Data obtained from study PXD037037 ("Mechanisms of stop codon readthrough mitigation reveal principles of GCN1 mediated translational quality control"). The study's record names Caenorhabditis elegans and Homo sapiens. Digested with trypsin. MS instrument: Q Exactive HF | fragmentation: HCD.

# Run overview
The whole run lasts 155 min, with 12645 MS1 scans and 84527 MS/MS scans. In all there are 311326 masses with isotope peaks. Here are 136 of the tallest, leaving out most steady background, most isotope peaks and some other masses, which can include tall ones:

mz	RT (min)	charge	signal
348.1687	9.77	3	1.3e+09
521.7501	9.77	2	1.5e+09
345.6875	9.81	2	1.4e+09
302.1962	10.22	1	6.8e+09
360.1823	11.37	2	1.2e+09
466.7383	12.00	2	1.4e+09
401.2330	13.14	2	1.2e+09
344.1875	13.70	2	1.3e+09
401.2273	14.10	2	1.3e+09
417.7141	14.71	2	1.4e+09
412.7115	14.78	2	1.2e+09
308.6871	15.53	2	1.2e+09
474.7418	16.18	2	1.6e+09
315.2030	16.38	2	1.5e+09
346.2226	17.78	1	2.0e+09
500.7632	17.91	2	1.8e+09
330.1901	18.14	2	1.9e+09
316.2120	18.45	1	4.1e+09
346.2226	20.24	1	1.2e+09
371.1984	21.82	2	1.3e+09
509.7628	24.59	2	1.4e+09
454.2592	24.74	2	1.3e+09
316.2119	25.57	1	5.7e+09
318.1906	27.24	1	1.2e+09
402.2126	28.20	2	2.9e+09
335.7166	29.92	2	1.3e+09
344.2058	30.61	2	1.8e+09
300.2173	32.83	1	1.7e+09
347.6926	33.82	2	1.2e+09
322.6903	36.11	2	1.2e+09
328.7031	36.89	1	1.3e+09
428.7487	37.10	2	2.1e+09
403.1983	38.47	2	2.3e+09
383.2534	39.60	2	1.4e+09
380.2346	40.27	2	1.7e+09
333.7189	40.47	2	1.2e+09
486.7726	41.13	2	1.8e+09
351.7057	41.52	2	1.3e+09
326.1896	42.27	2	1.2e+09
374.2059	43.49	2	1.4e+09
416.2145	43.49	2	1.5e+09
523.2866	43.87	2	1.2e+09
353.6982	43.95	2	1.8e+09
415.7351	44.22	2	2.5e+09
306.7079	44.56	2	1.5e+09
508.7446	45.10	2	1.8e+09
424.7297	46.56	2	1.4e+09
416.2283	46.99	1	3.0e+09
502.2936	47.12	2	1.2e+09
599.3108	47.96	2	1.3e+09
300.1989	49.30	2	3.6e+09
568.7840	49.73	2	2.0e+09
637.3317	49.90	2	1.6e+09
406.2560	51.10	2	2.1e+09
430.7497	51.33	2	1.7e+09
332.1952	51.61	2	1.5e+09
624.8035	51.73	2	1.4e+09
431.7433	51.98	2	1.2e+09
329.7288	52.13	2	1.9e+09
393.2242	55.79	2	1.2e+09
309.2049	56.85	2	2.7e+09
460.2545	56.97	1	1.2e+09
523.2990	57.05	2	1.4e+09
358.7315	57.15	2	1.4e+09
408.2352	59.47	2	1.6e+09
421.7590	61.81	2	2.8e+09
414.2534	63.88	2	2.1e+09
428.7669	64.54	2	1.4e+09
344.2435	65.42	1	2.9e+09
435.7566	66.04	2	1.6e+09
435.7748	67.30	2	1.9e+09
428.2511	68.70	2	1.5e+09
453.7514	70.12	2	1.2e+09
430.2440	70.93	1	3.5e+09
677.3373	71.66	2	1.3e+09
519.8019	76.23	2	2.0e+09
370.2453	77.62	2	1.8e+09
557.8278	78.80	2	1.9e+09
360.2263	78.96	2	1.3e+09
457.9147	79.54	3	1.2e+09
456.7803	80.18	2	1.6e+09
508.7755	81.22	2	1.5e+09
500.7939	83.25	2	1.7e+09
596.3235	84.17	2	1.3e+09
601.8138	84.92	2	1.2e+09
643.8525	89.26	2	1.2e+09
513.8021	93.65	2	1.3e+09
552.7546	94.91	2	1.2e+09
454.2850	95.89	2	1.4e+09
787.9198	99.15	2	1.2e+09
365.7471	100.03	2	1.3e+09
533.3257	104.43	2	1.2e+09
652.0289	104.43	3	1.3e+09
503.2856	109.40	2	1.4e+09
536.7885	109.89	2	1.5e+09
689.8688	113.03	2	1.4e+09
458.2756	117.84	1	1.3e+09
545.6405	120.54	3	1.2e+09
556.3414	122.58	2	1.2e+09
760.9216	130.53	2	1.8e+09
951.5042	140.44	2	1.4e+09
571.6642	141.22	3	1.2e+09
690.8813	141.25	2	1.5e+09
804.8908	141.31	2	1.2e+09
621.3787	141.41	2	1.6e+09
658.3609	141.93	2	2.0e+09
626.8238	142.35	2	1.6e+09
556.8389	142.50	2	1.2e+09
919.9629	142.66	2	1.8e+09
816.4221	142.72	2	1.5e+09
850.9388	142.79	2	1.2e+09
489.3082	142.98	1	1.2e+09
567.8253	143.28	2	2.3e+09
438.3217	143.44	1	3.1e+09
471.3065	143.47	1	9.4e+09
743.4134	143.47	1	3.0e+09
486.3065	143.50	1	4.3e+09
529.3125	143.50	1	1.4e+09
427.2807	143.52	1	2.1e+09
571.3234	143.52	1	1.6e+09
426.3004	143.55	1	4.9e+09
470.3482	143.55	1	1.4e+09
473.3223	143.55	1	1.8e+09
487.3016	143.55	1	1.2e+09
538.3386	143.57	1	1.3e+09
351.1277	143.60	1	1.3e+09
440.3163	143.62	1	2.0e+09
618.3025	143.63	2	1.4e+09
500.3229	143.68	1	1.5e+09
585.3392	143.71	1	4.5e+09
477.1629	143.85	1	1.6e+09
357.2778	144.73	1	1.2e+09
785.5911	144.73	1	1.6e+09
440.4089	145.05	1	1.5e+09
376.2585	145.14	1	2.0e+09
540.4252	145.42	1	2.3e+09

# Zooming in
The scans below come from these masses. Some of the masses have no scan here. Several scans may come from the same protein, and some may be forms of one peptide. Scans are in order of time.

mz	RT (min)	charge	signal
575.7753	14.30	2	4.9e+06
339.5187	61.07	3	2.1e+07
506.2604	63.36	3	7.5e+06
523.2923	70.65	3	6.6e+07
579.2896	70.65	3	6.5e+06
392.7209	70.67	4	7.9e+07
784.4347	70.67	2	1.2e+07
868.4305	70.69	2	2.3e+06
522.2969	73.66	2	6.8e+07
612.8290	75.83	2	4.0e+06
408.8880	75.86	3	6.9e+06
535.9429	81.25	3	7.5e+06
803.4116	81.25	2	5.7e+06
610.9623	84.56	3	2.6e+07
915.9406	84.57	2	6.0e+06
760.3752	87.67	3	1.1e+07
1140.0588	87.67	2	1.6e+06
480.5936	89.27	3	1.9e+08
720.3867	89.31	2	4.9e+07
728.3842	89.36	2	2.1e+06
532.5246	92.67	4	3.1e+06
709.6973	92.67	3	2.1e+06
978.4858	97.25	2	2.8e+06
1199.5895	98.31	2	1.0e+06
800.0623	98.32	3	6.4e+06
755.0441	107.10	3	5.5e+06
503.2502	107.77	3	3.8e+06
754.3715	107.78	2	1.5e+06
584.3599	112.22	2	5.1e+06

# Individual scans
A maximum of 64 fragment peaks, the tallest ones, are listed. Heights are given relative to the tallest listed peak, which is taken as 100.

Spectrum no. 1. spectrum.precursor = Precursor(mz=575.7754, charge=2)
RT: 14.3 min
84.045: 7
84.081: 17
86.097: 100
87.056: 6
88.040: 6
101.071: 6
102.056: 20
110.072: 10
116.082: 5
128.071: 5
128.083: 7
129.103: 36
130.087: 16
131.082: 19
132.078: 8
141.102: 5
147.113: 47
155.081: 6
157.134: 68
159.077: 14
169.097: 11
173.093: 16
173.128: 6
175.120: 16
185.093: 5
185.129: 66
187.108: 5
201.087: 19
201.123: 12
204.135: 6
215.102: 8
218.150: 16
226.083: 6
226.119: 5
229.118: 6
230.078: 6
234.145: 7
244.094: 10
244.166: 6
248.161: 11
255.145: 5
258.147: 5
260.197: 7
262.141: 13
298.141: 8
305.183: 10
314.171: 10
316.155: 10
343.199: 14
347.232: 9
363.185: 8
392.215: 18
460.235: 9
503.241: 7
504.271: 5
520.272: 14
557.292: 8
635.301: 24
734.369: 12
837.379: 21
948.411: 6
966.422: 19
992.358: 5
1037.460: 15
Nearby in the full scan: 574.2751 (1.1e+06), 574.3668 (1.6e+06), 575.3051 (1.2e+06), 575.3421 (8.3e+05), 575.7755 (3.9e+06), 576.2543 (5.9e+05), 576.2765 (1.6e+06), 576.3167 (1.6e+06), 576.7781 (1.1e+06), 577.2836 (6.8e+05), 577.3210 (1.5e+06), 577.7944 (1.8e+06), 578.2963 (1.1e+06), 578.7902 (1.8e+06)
Ion assignments: 86.10 [imm L/I] | 157.13 [a2] | 185.13 [b2] | 147.11 [y1] | 129.10 [y1-H2O] | 635.30 [y6] | 837.38 [y8] | 102.06 [imm E] | 131.08 [internal-SA-CO] | 201.09 [internal-AE] | 966.42 [y9] | 392.22 [y4] | 84.08 [imm K-NH3] | 130.09 [y1-NH3] | 218.15 [y2] | 173.09 [internal-AE-CO] | 1037.46 [y10] | 520.27 [y5] | 159.08 [internal-SA] | 734.37 [y7] | 201.12 [y2-NH3] | 305.18 [y3] | 244.09 [internal-DQ] | 314.17 [b3] | 215.10 [internal-VD] | 84.05 [imm E-H2O] | 503.24 [y5-NH3] | 948.41 [y9-H2O] | 101.07 [imm Q] | 88.04 [imm D] | 187.11 [internal-VD-CO]
First choice: LAECVDQSSAK (firm, 99%)

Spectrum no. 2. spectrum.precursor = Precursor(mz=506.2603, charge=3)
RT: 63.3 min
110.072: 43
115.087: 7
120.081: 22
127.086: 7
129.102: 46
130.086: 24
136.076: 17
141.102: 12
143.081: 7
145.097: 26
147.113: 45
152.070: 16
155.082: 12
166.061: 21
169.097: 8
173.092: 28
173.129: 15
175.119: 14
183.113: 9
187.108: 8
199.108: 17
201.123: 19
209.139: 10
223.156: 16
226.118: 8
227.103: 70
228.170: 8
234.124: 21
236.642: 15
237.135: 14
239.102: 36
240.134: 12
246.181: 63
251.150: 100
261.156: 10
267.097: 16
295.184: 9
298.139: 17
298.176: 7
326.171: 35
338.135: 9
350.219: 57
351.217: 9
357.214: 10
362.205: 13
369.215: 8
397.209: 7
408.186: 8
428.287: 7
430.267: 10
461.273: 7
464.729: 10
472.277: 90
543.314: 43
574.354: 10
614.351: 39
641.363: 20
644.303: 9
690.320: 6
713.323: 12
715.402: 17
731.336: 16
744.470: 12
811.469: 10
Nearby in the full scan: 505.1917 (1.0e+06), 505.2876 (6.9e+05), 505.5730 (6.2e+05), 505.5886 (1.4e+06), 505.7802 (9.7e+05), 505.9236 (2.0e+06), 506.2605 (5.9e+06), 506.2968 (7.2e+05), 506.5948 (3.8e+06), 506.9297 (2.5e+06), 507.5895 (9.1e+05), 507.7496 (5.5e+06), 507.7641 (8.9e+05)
Ion assignments: no ion series assigned
First choice: none found

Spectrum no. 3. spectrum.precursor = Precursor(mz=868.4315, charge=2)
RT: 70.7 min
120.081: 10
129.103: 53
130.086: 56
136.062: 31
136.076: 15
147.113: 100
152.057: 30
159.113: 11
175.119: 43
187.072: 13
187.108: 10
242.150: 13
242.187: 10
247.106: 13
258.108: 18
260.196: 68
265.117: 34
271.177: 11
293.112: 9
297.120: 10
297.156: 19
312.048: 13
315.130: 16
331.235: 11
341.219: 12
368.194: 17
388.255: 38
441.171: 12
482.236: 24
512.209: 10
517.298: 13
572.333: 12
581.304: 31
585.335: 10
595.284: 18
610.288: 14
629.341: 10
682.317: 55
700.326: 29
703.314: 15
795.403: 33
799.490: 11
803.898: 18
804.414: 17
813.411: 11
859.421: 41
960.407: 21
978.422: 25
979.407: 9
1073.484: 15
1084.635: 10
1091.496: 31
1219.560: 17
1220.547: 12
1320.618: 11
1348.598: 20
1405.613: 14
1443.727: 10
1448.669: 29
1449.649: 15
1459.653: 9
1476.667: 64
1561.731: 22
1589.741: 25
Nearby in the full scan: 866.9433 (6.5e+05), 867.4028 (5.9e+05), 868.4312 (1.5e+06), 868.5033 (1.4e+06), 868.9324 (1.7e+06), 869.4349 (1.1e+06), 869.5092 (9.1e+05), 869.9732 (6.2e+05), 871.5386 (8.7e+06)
Ion assignments: 147.11 [y1] | 260.20 [y2] | 1476.67 [b13] | 130.09 [y1-NH3] | 129.10 [y1-H2O] | 859.42 [precursor-H2O 2+] | 388.26 [y4] | 265.12 [a2] | 795.40 [y14-NH3 2+] | 1091.50 [b9] | 1448.67 [a13] | 1589.74 [b14] | 978.42 [b8] | 960.41 [b8-H2O] | 1348.60 [b11] | 258.11 [internal-QE] | 803.90 [y14 2+] | 1219.56 [b10] | 315.13 [internal-QEG] | 136.08 [imm Y] | 703.31 [b12 2+] | 1073.48 [b9-H2O] | 610.29 [b10 2+] | 1405.61 [b12] | 187.07 [internal-GE] | 517.30 [y5] | 242.15 [internal-IQ] | 331.24 [y3] | 242.19 [y2-H2O] | 629.34 [y11 2+] | 1443.73 [y13] | 297.12 [internal-QEG-H2O] | 293.11 [b2] | 1459.65 [b13-NH3]
First choice: EYGEDRVEIQEGAIK (firm, 99%)

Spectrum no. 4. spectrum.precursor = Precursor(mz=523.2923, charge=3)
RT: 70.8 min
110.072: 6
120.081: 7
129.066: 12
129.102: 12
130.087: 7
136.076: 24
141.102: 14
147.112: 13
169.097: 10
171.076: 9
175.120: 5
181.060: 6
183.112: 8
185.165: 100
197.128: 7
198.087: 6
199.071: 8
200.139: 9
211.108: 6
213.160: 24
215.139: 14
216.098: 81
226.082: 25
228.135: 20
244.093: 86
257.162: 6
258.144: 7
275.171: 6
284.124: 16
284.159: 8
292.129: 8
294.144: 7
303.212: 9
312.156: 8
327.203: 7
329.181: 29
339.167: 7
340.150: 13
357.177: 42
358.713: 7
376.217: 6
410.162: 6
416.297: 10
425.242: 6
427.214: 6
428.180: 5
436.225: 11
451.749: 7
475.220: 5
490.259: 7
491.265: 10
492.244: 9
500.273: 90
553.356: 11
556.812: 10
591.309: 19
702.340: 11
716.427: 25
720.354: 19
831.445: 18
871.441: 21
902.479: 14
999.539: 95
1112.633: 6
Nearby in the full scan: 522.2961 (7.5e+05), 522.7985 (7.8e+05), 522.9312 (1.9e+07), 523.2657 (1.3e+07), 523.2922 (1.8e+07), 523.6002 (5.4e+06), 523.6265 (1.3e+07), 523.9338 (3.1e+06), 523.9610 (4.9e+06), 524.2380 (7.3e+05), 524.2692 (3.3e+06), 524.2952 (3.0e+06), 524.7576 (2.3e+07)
Ion assignments: 185.17 [a2] | 999.54 [y8] | 500.27 [y8 2+] | 244.09 [internal-NE] | 216.10 [internal-NE-CO] | 357.18 [internal-LNE] | 226.08 [internal-NE-H2O] | 716.43 [y5] | 136.08 [imm Y] | 213.16 [b2] | 228.14 [internal-LN] | 831.45 [y6] | 284.12 [internal-PAD] | 902.48 [y7] | 141.10 [internal-PA-CO] | 147.11 [y1] | 129.10 [y1-H2O] | 553.36 [y4] | 491.27 [y8-H2O 2+] | 556.81 [y9 2+] | 416.30 [y3] | 169.10 [internal-PA] | 200.14 [y3-NH3 2+] | 303.21 [y2] | 358.71 [y5 2+] | 451.75 [y7 2+] | 130.09 [y1-NH3] | 339.17 [internal-LNE-H2O] | 327.20 [b3] | 1112.63 [y9] | 110.07 [imm H]
First choice: VLNELPADYHLRK (firm, 99%)

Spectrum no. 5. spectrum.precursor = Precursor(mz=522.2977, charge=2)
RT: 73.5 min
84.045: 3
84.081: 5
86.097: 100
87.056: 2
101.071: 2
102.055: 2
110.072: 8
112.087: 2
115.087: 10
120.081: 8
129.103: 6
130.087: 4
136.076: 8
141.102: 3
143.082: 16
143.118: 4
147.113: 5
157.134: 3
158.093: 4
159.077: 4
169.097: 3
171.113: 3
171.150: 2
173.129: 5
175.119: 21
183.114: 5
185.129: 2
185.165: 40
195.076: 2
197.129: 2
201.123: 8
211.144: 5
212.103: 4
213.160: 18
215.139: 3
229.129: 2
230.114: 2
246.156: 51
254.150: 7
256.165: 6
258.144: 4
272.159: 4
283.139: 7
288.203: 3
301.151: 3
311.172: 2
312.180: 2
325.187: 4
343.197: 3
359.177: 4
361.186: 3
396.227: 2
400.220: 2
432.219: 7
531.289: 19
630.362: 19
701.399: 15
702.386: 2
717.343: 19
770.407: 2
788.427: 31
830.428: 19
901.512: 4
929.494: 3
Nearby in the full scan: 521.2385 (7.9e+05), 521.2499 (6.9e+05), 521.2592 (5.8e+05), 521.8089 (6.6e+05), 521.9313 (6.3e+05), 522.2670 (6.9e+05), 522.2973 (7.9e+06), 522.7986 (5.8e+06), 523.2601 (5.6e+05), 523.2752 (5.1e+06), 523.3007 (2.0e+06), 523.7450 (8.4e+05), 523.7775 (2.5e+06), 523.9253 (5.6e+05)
Ion assignments: no ion series assigned
First choice: no reliable match

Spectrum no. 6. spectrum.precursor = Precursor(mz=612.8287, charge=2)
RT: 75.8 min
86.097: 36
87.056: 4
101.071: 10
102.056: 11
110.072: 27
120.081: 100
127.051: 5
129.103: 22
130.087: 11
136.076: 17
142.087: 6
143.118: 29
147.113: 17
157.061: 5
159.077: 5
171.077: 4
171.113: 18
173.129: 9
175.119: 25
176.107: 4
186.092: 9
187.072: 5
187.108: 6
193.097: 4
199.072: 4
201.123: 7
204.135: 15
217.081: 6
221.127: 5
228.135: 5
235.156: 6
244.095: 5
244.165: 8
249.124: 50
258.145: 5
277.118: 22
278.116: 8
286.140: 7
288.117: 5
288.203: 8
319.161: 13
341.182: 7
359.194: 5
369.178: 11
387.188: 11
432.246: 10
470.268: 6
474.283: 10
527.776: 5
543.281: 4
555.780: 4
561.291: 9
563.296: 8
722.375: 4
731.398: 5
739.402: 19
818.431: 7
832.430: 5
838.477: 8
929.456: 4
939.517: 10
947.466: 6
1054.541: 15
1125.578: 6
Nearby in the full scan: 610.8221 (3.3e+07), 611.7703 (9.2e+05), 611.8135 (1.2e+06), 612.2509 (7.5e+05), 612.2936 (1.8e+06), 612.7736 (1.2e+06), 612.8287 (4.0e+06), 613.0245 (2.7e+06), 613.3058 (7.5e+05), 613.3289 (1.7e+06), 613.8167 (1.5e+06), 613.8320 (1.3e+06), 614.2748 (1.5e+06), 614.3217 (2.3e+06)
Ion assignments: 86.10 [imm L/I] | 143.12 [a2] | 110.07 [imm H] | 175.12 [y1] | 739.40 [y5] | 171.11 [b2] | 1054.54 [y8] | 369.18 [b4-H2O] | 387.19 [b4] | 939.52 [y7] | 474.28 [y3] | 101.07 [imm Q] | 563.30 [y9 2+] | 288.20 [y2] | 838.48 [y6] | 286.14 [b3] | 1125.58 [y9] | 258.15 [a3] | 288.12 [internal-ADT] | 359.19 [a4] | 527.78 [y8 2+] | 722.38 [y5-NH3]
First choice: VADTVQHWLR (firm, 99%)

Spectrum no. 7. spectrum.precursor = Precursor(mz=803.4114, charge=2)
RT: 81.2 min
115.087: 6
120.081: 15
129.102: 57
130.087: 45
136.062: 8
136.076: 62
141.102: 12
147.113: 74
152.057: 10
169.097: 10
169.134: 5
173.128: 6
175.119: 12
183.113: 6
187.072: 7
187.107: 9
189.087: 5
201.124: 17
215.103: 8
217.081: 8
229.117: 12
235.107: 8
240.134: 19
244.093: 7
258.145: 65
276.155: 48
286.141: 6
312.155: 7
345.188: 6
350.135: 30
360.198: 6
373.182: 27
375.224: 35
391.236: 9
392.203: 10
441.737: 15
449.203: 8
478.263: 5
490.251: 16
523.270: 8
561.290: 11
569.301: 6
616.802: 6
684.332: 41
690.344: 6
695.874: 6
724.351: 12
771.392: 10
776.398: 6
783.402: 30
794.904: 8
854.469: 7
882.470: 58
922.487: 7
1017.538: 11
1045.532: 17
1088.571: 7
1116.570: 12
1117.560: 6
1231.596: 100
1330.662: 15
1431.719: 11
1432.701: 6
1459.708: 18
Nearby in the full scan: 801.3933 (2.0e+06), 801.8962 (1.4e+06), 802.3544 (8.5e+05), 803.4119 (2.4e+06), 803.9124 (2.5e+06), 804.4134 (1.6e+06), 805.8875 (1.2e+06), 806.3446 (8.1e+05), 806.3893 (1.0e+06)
Ion assignments: 1231.60 [b11] | 147.11 [y1] | 258.15 [y2-H2O] | 136.08 [imm Y] | 882.47 [b8] | 129.10 [y1-H2O] | 276.16 [y2] | 130.09 [y1-NH3] | 684.33 [b6] | 375.22 [y3] | 783.40 [b7] | 350.14 [internal-YAD] | 373.18 [b3] | 1459.71 [b13] | 1045.53 [b9] | 201.12 [internal-VE-CO] | 490.25 [y4] | 441.74 [b8 2+] | 1330.66 [b12] | 724.35 [y6] | 1116.57 [b10] | 229.12 [internal-VE] | 561.29 [y5] | 1431.72 [a13] | 1017.54 [a9] | 392.20 [b7 2+] | 187.11 [internal-VD-CO] | 794.90 [precursor-NH3 2+] | 217.08 [b2] | 523.27 [b9 2+] | 215.10 [internal-VD] | 235.11 [internal-YA] | 449.20 [internal-VYAD] | 187.07 [internal-AD] | 1088.57 [a10] | 312.16 [internal-PVD] | 854.47 [a8] | 922.49 [y8] | 286.14 [internal-ADV] | 345.19 [a3] | 569.30 [b5] | 189.09 [a2]
First choice: SERPVDVVYADVEK (firm, 99%)

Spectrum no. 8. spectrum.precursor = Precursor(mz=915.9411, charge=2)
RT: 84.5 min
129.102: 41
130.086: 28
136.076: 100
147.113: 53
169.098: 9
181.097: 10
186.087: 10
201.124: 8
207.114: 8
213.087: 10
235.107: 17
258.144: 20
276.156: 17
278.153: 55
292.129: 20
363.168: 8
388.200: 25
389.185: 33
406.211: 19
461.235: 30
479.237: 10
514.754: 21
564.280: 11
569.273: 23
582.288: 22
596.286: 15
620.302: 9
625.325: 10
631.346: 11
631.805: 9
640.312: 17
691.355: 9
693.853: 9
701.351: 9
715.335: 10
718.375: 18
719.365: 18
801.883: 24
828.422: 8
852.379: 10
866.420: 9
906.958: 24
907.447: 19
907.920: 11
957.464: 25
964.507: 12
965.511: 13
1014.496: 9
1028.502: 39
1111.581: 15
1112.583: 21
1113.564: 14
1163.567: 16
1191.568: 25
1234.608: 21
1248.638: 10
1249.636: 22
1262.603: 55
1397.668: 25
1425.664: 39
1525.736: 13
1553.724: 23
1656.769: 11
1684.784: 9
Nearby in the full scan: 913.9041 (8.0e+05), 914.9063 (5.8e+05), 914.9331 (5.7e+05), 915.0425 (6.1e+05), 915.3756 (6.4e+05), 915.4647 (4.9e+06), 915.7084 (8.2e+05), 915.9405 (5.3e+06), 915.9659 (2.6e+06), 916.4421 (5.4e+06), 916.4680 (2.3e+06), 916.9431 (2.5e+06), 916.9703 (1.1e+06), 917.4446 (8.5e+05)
Ion assignments: 136.08 [imm Y] | 1262.60 [b11] | 278.15 [y2] | 147.11 [y1] | 129.10 [y1-H2O] | 1425.66 [b12] | 1028.50 [b9] | 389.19 [y3-NH3] | 130.09 [y1-NH3] | 1397.67 [a12] | 388.20 [y3-H2O] | 1191.57 [b10] | 957.46 [b8] | 801.88 [y13 2+] | 569.27 [y4] | 1553.72 [b13] | 1234.61 [a11] | 514.75 [b9 2+] | 292.13 [internal-YQ] | 406.21 [y3] | 640.31 [y5] | 235.11 [internal-AY] | 1163.57 [a10] | 596.29 [b10 2+] | 1525.74 [a13] | 715.34 [b6] | 479.24 [b8 2+] | 631.81 [b11 2+] | 828.42 [b7] | 207.11 [internal-AY-CO] | 201.12 [a2] | 363.17 [internal-AYQ]
First choice: VESRNELEAYAYQMK (firm, 99%)

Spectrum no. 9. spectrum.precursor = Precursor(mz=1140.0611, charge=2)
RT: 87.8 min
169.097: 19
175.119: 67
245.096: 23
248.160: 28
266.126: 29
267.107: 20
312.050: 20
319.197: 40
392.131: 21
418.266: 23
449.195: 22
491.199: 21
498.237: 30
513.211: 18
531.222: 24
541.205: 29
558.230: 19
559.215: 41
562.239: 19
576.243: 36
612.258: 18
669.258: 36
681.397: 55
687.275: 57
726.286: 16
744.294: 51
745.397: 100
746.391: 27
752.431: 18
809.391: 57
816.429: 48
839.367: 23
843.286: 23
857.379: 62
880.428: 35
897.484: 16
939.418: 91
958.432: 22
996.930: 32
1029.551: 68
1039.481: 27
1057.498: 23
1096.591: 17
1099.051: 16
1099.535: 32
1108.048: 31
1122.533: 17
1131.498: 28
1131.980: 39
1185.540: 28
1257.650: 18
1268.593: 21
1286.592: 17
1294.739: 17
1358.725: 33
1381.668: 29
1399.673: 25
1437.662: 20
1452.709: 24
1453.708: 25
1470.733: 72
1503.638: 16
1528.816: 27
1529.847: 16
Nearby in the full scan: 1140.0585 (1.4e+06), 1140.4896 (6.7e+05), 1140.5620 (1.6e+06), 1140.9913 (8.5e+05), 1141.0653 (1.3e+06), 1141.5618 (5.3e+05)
Ion assignments: 745.40 [y7-CH4SO] | 1470.73 [b13] | 857.38 [b7] | 809.39 [y7] | 687.28 [b5] | 744.29 [b6] | 816.43 [y8-CH4SO] | 559.22 [b4] | 319.20 [y3] | 669.26 [b5-H2O] | 880.43 [y8] | 266.13 [internal-HQ] | 541.21 [b4-H2O] | 1381.67 [b12-H2O] | 248.16 [y2] | 1039.48 [b9-H2O] | 1399.67 [b12] | 1453.71 [b13-NH3] | 531.22 [a4] | 1452.71 [b13-H2O] | 1057.50 [b9] | 418.27 [y4] | 839.37 [b7-H2O] | 245.10 [internal-PM[Oxidation]] | 958.43 [b8] | 1268.59 [b11-H2O] | 491.20 [internal-PM[Oxidation]M[Oxidation]V] | 392.13 [internal-PM[Oxidation]M[Oxidation]] | 267.11 [internal-EH] | 558.23 [internal-YEHQ] | 562.24 [internal-PM[Oxidation]M[Oxidation]VA] | 169.10 [internal-AP] | 1286.59 [b11] | 726.29 [b6-H2O]
First choice: EYEHQGITVQTIAPM[Oxidation]M[Oxidation]VATK (firm, 99%)

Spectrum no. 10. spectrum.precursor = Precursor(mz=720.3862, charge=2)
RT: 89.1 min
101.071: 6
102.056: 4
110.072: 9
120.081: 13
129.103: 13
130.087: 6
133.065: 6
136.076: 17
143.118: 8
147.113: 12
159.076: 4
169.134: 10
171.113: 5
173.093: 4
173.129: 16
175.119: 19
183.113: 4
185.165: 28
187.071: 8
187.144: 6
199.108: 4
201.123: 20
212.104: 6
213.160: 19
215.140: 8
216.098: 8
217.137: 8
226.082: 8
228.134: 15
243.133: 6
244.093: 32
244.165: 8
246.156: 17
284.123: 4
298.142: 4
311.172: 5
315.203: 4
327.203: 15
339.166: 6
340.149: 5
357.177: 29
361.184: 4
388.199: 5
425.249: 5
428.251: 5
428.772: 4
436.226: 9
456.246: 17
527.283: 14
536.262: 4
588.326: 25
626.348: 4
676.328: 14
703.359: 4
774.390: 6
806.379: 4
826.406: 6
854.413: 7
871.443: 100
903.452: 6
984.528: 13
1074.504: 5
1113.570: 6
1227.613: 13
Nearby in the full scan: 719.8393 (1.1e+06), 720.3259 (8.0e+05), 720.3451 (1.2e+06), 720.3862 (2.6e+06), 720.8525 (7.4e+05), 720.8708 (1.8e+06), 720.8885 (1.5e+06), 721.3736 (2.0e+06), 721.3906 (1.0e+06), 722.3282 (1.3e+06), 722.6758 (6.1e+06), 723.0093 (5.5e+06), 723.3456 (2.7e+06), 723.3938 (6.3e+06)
Compared with scan 4, this peptide measures about 128.10 Da lighter. Recurring here: that scan's b2 and b3. Moved by the same mass: scan 4's y2 to 175.12 (y1 here), y5 to 588.33 (y4 here), y6 to 703.36 (y5 here), y7 to 774.39 (y6 here), y8 to 871.44 (y7 here).
Ion assignments: 871.44 [y7] | 244.09 [internal-NE] | 357.18 [internal-LNE] | 185.17 [a2] | 588.33 [y4] | 175.12 [y1] | 213.16 [b2] | 456.25 [b4] | 136.08 [imm Y] | 327.20 [b3] | 228.13 [internal-LN] | 984.53 [y8] | 1227.61 [y10] | 436.23 [y7 2+] | 110.07 [imm H] | 226.08 [internal-NE-H2O] | 187.07 [internal-AD] | 216.10 [internal-NE-CO] | 215.14 [internal-EL-CO] | 854.41 [y7-NH3] | 774.39 [y6] | 243.13 [internal-EL] | 1113.57 [y9] | 339.17 [internal-LNE-H2O] | 428.25 [a4] | 102.06 [imm E] | 159.08 [internal-AD-CO] | 284.12 [internal-PAD] | 703.36 [y5]
First choice: VLNELPADYHLR (firm, 99%)

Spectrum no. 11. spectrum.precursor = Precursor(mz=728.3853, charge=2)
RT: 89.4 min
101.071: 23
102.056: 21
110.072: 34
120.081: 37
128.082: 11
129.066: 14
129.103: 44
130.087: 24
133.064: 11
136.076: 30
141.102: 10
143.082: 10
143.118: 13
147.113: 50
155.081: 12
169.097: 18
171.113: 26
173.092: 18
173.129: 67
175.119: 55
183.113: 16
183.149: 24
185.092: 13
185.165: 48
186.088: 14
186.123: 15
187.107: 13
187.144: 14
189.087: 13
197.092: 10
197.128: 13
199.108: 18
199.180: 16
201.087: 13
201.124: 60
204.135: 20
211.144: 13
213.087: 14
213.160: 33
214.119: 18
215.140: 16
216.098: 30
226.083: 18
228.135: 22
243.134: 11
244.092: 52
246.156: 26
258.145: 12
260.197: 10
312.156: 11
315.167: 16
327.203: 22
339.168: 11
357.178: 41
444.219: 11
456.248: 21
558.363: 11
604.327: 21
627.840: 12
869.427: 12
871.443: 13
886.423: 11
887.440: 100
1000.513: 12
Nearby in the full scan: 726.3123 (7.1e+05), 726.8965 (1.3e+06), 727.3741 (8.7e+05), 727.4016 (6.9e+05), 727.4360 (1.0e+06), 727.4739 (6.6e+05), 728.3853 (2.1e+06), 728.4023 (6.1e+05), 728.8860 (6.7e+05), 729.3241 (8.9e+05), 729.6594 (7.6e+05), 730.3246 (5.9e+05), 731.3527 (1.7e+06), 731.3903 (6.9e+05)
Compared with scan 10, the neutral mass is about 16.00 Da heavier. Shared peaks include that scan's b2, b3, b4 and y1. Moved by the same mass, divided by the ion's charge: that scan's y4 to 604.33, y7 to 887.44, y7 2+ to 444.22, y8 to 1000.51.
Ion assignments: 887.44 [y7] | 175.12 [y1] | 185.17 [a2] | 357.18 [internal-LNE] | 110.07 [imm H] | 213.16 [b2] | 136.08 [imm Y] | 327.20 [b3] | 102.06 [imm E] | 604.33 [y4] | 456.25 [b4] | 869.43 [y7-H2O] | 1000.51 [y8] | 339.17 [internal-LNE-H2O] | 444.22 [y7 2+]
First choice: VLNELPADYH[Oxidation]LR (tentative, 55%)

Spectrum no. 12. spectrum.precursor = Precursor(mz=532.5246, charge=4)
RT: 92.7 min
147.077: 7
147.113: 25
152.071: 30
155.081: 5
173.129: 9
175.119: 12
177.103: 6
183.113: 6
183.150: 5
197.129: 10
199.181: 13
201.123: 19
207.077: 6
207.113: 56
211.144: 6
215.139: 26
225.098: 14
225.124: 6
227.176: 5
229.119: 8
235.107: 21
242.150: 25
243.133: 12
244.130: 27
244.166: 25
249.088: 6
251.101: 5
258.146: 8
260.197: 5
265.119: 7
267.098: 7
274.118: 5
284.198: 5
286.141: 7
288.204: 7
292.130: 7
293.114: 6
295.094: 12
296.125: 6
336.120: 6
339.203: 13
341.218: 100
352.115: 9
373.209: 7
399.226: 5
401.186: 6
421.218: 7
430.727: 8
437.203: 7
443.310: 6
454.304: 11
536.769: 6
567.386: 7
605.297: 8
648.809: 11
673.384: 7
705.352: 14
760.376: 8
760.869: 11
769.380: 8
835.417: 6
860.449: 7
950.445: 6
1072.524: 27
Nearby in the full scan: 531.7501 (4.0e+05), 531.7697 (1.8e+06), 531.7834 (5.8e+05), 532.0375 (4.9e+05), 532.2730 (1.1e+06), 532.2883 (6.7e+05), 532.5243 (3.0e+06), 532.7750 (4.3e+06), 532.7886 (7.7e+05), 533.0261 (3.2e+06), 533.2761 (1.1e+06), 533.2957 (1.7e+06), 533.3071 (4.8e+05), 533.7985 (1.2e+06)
Ion assignments: 207.11 [a2] | 1072.52 [y9] | 147.11 [y1] | 235.11 [b2] | 705.35 [y12 2+] | 760.87 [b13-H2O 2+] | 648.81 [y11 2+] | 258.15 [y2-H2O] | 760.38 [y13-H2O 2+] | 605.30 [y10 2+] | 430.73 [y7 2+] | 769.38 [y13 2+] | 373.21 [y6 2+] | 860.45 [y7] | 536.77 [y9 2+]
First choice: AYELIQISHPDDREALEK (firm, 99%)

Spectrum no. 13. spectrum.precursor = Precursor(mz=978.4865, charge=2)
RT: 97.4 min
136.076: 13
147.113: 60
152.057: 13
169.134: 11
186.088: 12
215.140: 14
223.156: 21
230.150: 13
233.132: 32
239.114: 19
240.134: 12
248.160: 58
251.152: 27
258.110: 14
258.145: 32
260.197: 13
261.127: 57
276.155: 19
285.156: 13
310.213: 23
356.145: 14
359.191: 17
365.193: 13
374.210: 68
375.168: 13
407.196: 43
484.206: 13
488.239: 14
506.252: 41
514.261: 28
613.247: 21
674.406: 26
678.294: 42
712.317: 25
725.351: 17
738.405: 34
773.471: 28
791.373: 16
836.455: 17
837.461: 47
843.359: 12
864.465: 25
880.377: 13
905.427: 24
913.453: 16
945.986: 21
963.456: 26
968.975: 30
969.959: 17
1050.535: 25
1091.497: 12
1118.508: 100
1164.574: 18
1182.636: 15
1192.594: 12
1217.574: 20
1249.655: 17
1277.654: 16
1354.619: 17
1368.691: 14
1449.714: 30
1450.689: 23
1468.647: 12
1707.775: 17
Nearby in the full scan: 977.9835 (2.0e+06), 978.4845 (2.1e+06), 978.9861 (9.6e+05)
Ion assignments: no ion series assigned
First choice: no confident match

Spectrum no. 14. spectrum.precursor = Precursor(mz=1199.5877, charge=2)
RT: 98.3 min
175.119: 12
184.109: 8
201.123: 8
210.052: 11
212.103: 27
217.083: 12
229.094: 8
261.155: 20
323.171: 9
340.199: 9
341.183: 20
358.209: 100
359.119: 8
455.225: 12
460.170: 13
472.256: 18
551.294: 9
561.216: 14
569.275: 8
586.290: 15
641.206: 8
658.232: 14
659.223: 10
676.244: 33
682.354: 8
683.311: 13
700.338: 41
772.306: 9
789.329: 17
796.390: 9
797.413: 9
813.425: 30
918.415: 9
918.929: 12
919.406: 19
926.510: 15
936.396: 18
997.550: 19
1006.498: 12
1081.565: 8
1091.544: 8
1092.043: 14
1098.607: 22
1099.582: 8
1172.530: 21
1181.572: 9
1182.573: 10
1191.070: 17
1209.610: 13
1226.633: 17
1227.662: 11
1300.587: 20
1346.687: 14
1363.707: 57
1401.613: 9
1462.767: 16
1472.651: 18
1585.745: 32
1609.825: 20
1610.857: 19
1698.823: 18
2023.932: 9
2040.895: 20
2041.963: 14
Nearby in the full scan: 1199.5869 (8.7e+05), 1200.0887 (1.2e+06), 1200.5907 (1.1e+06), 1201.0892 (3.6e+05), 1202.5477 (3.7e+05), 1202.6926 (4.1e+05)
Ion assignments: 358.21 [y3] | 1363.71 [y12] | 700.34 [y6] | 676.24 [b6] | 1585.75 [b14] | 813.43 [y7] | 212.10 [internal-NP] | 1098.61 [y10] | 1172.53 [b10] | 341.18 [y3-NH3] | 261.16 [y2] | 1609.83 [y14] | 1300.59 [b11] | 997.55 [y9] | 1698.82 [b15] | 1472.65 [b13] | 936.40 [b8] | 472.26 [y4] | 1191.07 [precursor-NH3 2+] | 1226.63 [y11] | 789.33 [b7] | 1462.77 [y13] | 586.29 [y5] | 926.51 [y8] | 1092.04 [y19 2+ isotope] | 1346.69 [y12-NH3] | 658.23 [b6-H2O] | 561.22 [b5] | 683.31 [y6-NH3] | 460.17 [internal-DTNE] | 1209.61 [y11-NH3] | 217.08 [b2] | 455.23 [y4-NH3] | 659.22 [b6-NH3] | 340.20 [y3-H2O] | 2023.93 [b18-NH3] | 796.39 [y7-NH3] | 1401.61 [b12] | 772.31 [b7-NH3] | 1091.54 [y19 2+] | 1081.57 [y10-NH3] | 682.35 [y12 2+] | 569.28 [y5-NH3] | 359.12 [internal-NED] | 229.09 [internal-NN] | 184.11 [internal-NP-CO]
First choice: TDTNEDIFVHQTAIINNNPNK (firm, 99%)

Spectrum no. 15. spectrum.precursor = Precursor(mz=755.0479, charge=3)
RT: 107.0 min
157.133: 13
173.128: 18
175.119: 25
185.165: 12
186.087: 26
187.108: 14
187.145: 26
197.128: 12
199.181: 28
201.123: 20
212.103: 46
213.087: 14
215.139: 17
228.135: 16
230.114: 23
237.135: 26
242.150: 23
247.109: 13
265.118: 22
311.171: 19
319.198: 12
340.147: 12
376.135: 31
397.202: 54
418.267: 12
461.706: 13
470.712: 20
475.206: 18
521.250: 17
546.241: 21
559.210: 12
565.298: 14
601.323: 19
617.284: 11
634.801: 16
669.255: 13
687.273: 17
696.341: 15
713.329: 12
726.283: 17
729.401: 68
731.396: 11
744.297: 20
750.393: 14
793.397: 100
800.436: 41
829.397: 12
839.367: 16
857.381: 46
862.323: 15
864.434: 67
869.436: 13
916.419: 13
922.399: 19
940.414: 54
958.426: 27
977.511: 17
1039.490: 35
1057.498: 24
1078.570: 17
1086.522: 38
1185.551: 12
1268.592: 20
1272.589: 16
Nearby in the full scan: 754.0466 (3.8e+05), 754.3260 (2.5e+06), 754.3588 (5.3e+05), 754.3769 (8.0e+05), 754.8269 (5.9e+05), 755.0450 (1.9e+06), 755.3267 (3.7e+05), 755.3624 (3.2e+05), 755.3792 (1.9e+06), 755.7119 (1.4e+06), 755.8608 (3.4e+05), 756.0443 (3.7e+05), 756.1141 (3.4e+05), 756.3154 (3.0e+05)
Relative to scan 9, this peptide measures about 15.99 Da lighter. Recurring here: that scan's b4, b5, b6, b7, b8, b9, y3 and y4. Shifted by that mass: scan 9's y7 to 793.40, y8 to 864.43.
Ion assignments: 793.40 [y7] | 729.40 [y7-CH4SO] | 864.43 [y8] | 397.20 [y7 2+] | 940.41 [b8-H2O] | 857.38 [b7] | 212.10 [internal-QT-H2O] | 800.44 [y8-CH4SO] | 1039.49 [b9-H2O] | 376.14 [internal-PMM[Oxidation]] | 958.43 [b8] | 187.15 [internal-IT-CO] | 186.09 [internal-QG] | 1057.50 [b9] | 230.11 [internal-QT] | 265.12 [a2] | 546.24 [internal-PMM[Oxidation]VA] | 744.30 [b6] | 1268.59 [b11-H2O] | 201.12 [y4-NH3 2+] | 470.71 [b8-H2O 2+] | 475.21 [internal-PMM[Oxidation]V] | 977.51 [y9] | 726.28 [b6-H2O] | 1078.57 [y10] | 687.27 [b5] | 215.14 [internal-IT] | 839.37 [b7-H2O] | 228.14 [internal-VQ] | 634.80 [b11-H2O 2+] | 696.34 [y6] | 565.30 [y5] | 669.26 [b5-H2O] | 247.11 [internal-M[Oxidation]V] | 559.21 [b4] | 1185.55 [b10] | 418.27 [y4] | 319.20 [y3] | 197.13 [internal-IT-H2O]
First choice: EYEHQGITVQTIAPMM[Oxidation]VATK (fair, 75%) / EYEHQGITVQTIAPM[Oxidation]MVATK (speculative, 10%)
Too few site-determining ions to place the modification firmly.

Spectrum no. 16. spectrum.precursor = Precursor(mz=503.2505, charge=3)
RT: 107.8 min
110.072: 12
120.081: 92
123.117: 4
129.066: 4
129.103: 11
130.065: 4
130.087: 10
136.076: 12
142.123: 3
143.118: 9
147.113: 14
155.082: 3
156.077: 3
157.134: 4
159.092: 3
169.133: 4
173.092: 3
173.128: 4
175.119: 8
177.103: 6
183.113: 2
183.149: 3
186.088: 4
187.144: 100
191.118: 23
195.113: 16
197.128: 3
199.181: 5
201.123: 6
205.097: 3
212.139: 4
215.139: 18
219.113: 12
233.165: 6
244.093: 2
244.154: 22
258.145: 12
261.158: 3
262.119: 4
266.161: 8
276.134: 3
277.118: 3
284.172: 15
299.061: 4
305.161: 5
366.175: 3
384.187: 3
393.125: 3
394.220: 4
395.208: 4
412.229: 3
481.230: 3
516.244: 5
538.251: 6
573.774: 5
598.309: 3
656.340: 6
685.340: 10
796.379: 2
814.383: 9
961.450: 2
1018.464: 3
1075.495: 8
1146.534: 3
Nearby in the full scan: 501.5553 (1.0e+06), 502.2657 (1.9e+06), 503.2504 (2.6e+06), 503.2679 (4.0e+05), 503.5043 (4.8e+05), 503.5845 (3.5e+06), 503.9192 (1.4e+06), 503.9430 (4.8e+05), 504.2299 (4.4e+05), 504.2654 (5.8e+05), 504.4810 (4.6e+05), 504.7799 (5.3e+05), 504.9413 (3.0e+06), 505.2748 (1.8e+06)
Ion assignments: 187.14 [a2] | 120.08 [imm F] | 191.12 [internal-FA-CO] | 215.14 [b2] | 284.17 [y2] | 147.11 [y1] | 219.11 [internal-FA] | 110.07 [imm H] | 129.10 [y1-H2O] | 130.09 [y1-NH3] | 685.34 [y5] | 814.38 [y6] | 1075.50 [y9] | 266.16 [y2-H2O] | 538.25 [y9 2+] | 233.17 [internal-LF-CO] | 177.10 [internal-GF-CO] | 573.77 [y10 2+] | 394.22 [y3-H2O] | 262.12 [internal-GGF] | 129.07 [internal-AG] | 186.09 [internal-AGG] | 395.21 [y3-NH3] | 205.10 [internal-GF] | 598.31 [y4] | 412.23 [y3] | 197.13 [b2-H2O] | 481.23 [y7 2+] | 159.09 [imm W] | 1018.46 [y8] | 261.16 [internal-LF] | 276.13 [internal-FAG] | 277.12 [internal-FE] | 1146.53 [y10] | 961.45 [y7] | 796.38 [y6-H2O]
First choice: TLFAGGFESWQHK (firm, 99%)

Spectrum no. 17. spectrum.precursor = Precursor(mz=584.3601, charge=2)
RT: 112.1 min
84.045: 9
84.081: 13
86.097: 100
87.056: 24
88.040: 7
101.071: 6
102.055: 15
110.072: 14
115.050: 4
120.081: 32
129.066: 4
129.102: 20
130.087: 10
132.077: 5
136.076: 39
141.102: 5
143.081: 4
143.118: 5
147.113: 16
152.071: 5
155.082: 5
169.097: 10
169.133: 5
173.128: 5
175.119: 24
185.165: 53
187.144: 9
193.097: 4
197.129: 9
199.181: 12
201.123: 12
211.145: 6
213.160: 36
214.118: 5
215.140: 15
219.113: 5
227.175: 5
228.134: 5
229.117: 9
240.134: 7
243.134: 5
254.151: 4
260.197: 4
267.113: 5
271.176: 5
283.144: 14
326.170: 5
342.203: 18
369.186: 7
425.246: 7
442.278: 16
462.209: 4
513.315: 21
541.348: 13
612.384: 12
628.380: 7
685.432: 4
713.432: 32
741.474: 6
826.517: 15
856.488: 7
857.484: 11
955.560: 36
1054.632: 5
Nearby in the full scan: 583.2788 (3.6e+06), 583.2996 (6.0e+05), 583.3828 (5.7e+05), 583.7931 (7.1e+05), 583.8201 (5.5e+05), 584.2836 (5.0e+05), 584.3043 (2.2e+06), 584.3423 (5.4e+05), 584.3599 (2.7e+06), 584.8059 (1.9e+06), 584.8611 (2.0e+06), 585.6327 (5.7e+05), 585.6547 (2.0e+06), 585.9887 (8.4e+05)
Ion assignments: 86.10 [imm L/I] | 185.17 [a2] | 213.16 [b2] | 955.56 [y9] | 713.43 [y7] | 175.12 [y1] | 513.32 [y5] | 342.20 [b3] | 442.28 [y4] | 826.52 [y8] | 215.14 [internal-IT] | 102.06 [imm E] | 612.38 [y6] | 201.12 [internal-TV] | 229.12 [internal-VE] | 187.14 [internal-IT-CO] | 84.05 [imm E-H2O] | 197.13 [internal-IT-H2O] | 101.07 [internal-AG-CO] | 211.15 [internal-PL] | 173.13 [internal-TV-CO] | 271.18 [y2-NH3] | 155.08 [internal-GP] | 228.13 [internal-VAG] | 243.13 [internal-EI] | 1054.63 [y10] | 129.07 [internal-AG]
First choice: IVEITVAGPLR (firm, 99%)

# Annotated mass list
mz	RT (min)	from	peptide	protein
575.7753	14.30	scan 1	LAECVDQSSAK	ndua-8
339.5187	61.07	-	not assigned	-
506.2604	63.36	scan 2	not assigned	-
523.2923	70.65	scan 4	VLNELPADYHLRK	ndua-8
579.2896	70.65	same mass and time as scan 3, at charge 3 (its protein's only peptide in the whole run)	EYGEDRVEIQEGAIK	aprt-1 (rests on one peptide)
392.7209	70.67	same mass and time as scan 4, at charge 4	VLNELPADYHLRK	ndua-8
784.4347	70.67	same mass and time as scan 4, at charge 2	VLNELPADYHLRK	ndua-8
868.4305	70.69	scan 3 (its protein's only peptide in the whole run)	EYGEDRVEIQEGAIK	aprt-1 (rests on one peptide)
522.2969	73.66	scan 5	not assigned	-
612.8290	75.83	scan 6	VADTVQHWLR	Transmembrane protein 245 (Q21453)
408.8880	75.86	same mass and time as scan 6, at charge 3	VADTVQHWLR	Transmembrane protein 245 (Q21453)
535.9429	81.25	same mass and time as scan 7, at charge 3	SERPVDVVYADVEK	F40F8.1
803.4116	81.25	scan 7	SERPVDVVYADVEK	F40F8.1
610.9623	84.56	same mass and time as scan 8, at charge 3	VESRNELEAYAYQMK	hsp-4
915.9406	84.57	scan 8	VESRNELEAYAYQMK	hsp-4
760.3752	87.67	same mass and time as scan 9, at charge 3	EYEHQGITVQTIAPM[Oxidation]M[Oxidation]VATK	let-767
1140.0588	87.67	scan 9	EYEHQGITVQTIAPM[Oxidation]M[Oxidation]VATK	let-767
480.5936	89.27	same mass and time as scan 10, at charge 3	VLNELPADYHLR	ndua-8
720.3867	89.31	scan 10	VLNELPADYHLR	ndua-8
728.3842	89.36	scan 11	VLNELPADYH[Oxidation]LR (uncertain)	ndua-8, if the peptide is right
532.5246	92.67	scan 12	AYELIQISHPDDREALEK	Acetyl-CoA hydrolase (Q09657)
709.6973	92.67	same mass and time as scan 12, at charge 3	AYELIQISHPDDREALEK	Acetyl-CoA hydrolase (Q09657)
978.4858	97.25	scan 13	not assigned	-
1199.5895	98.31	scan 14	TDTNEDIFVHQTAIINNNPNK	cey-1
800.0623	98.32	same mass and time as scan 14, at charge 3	TDTNEDIFVHQTAIINNNPNK	cey-1
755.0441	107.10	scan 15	EYEHQGITVQTIAPMM[Oxidation]VATK (site uncertain)	let-767
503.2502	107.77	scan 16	TLFAGGFESWQHK	cah-5
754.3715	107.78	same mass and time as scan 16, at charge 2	TLFAGGFESWQHK	cah-5
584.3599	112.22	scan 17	IVEITVAGPLR	Transmembrane protein 245 (Q21453)

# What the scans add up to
- Scans 1, 4 and 10: 3 peptides of NADH dehydrogenase [ubiquinone] 1 alpha subcomplex subunit 8 (ndua-8, Q9BL03). These scans cover residues 88-98 and 156-168 of its 183 residues. Scan 11 may belong here too.
- Scans 6 and 17: 2 peptides of Transmembrane protein 245 (CELE_M01F1.4, Q21453). These scans cover residues 73-82 and 363-373 of its 808 residues.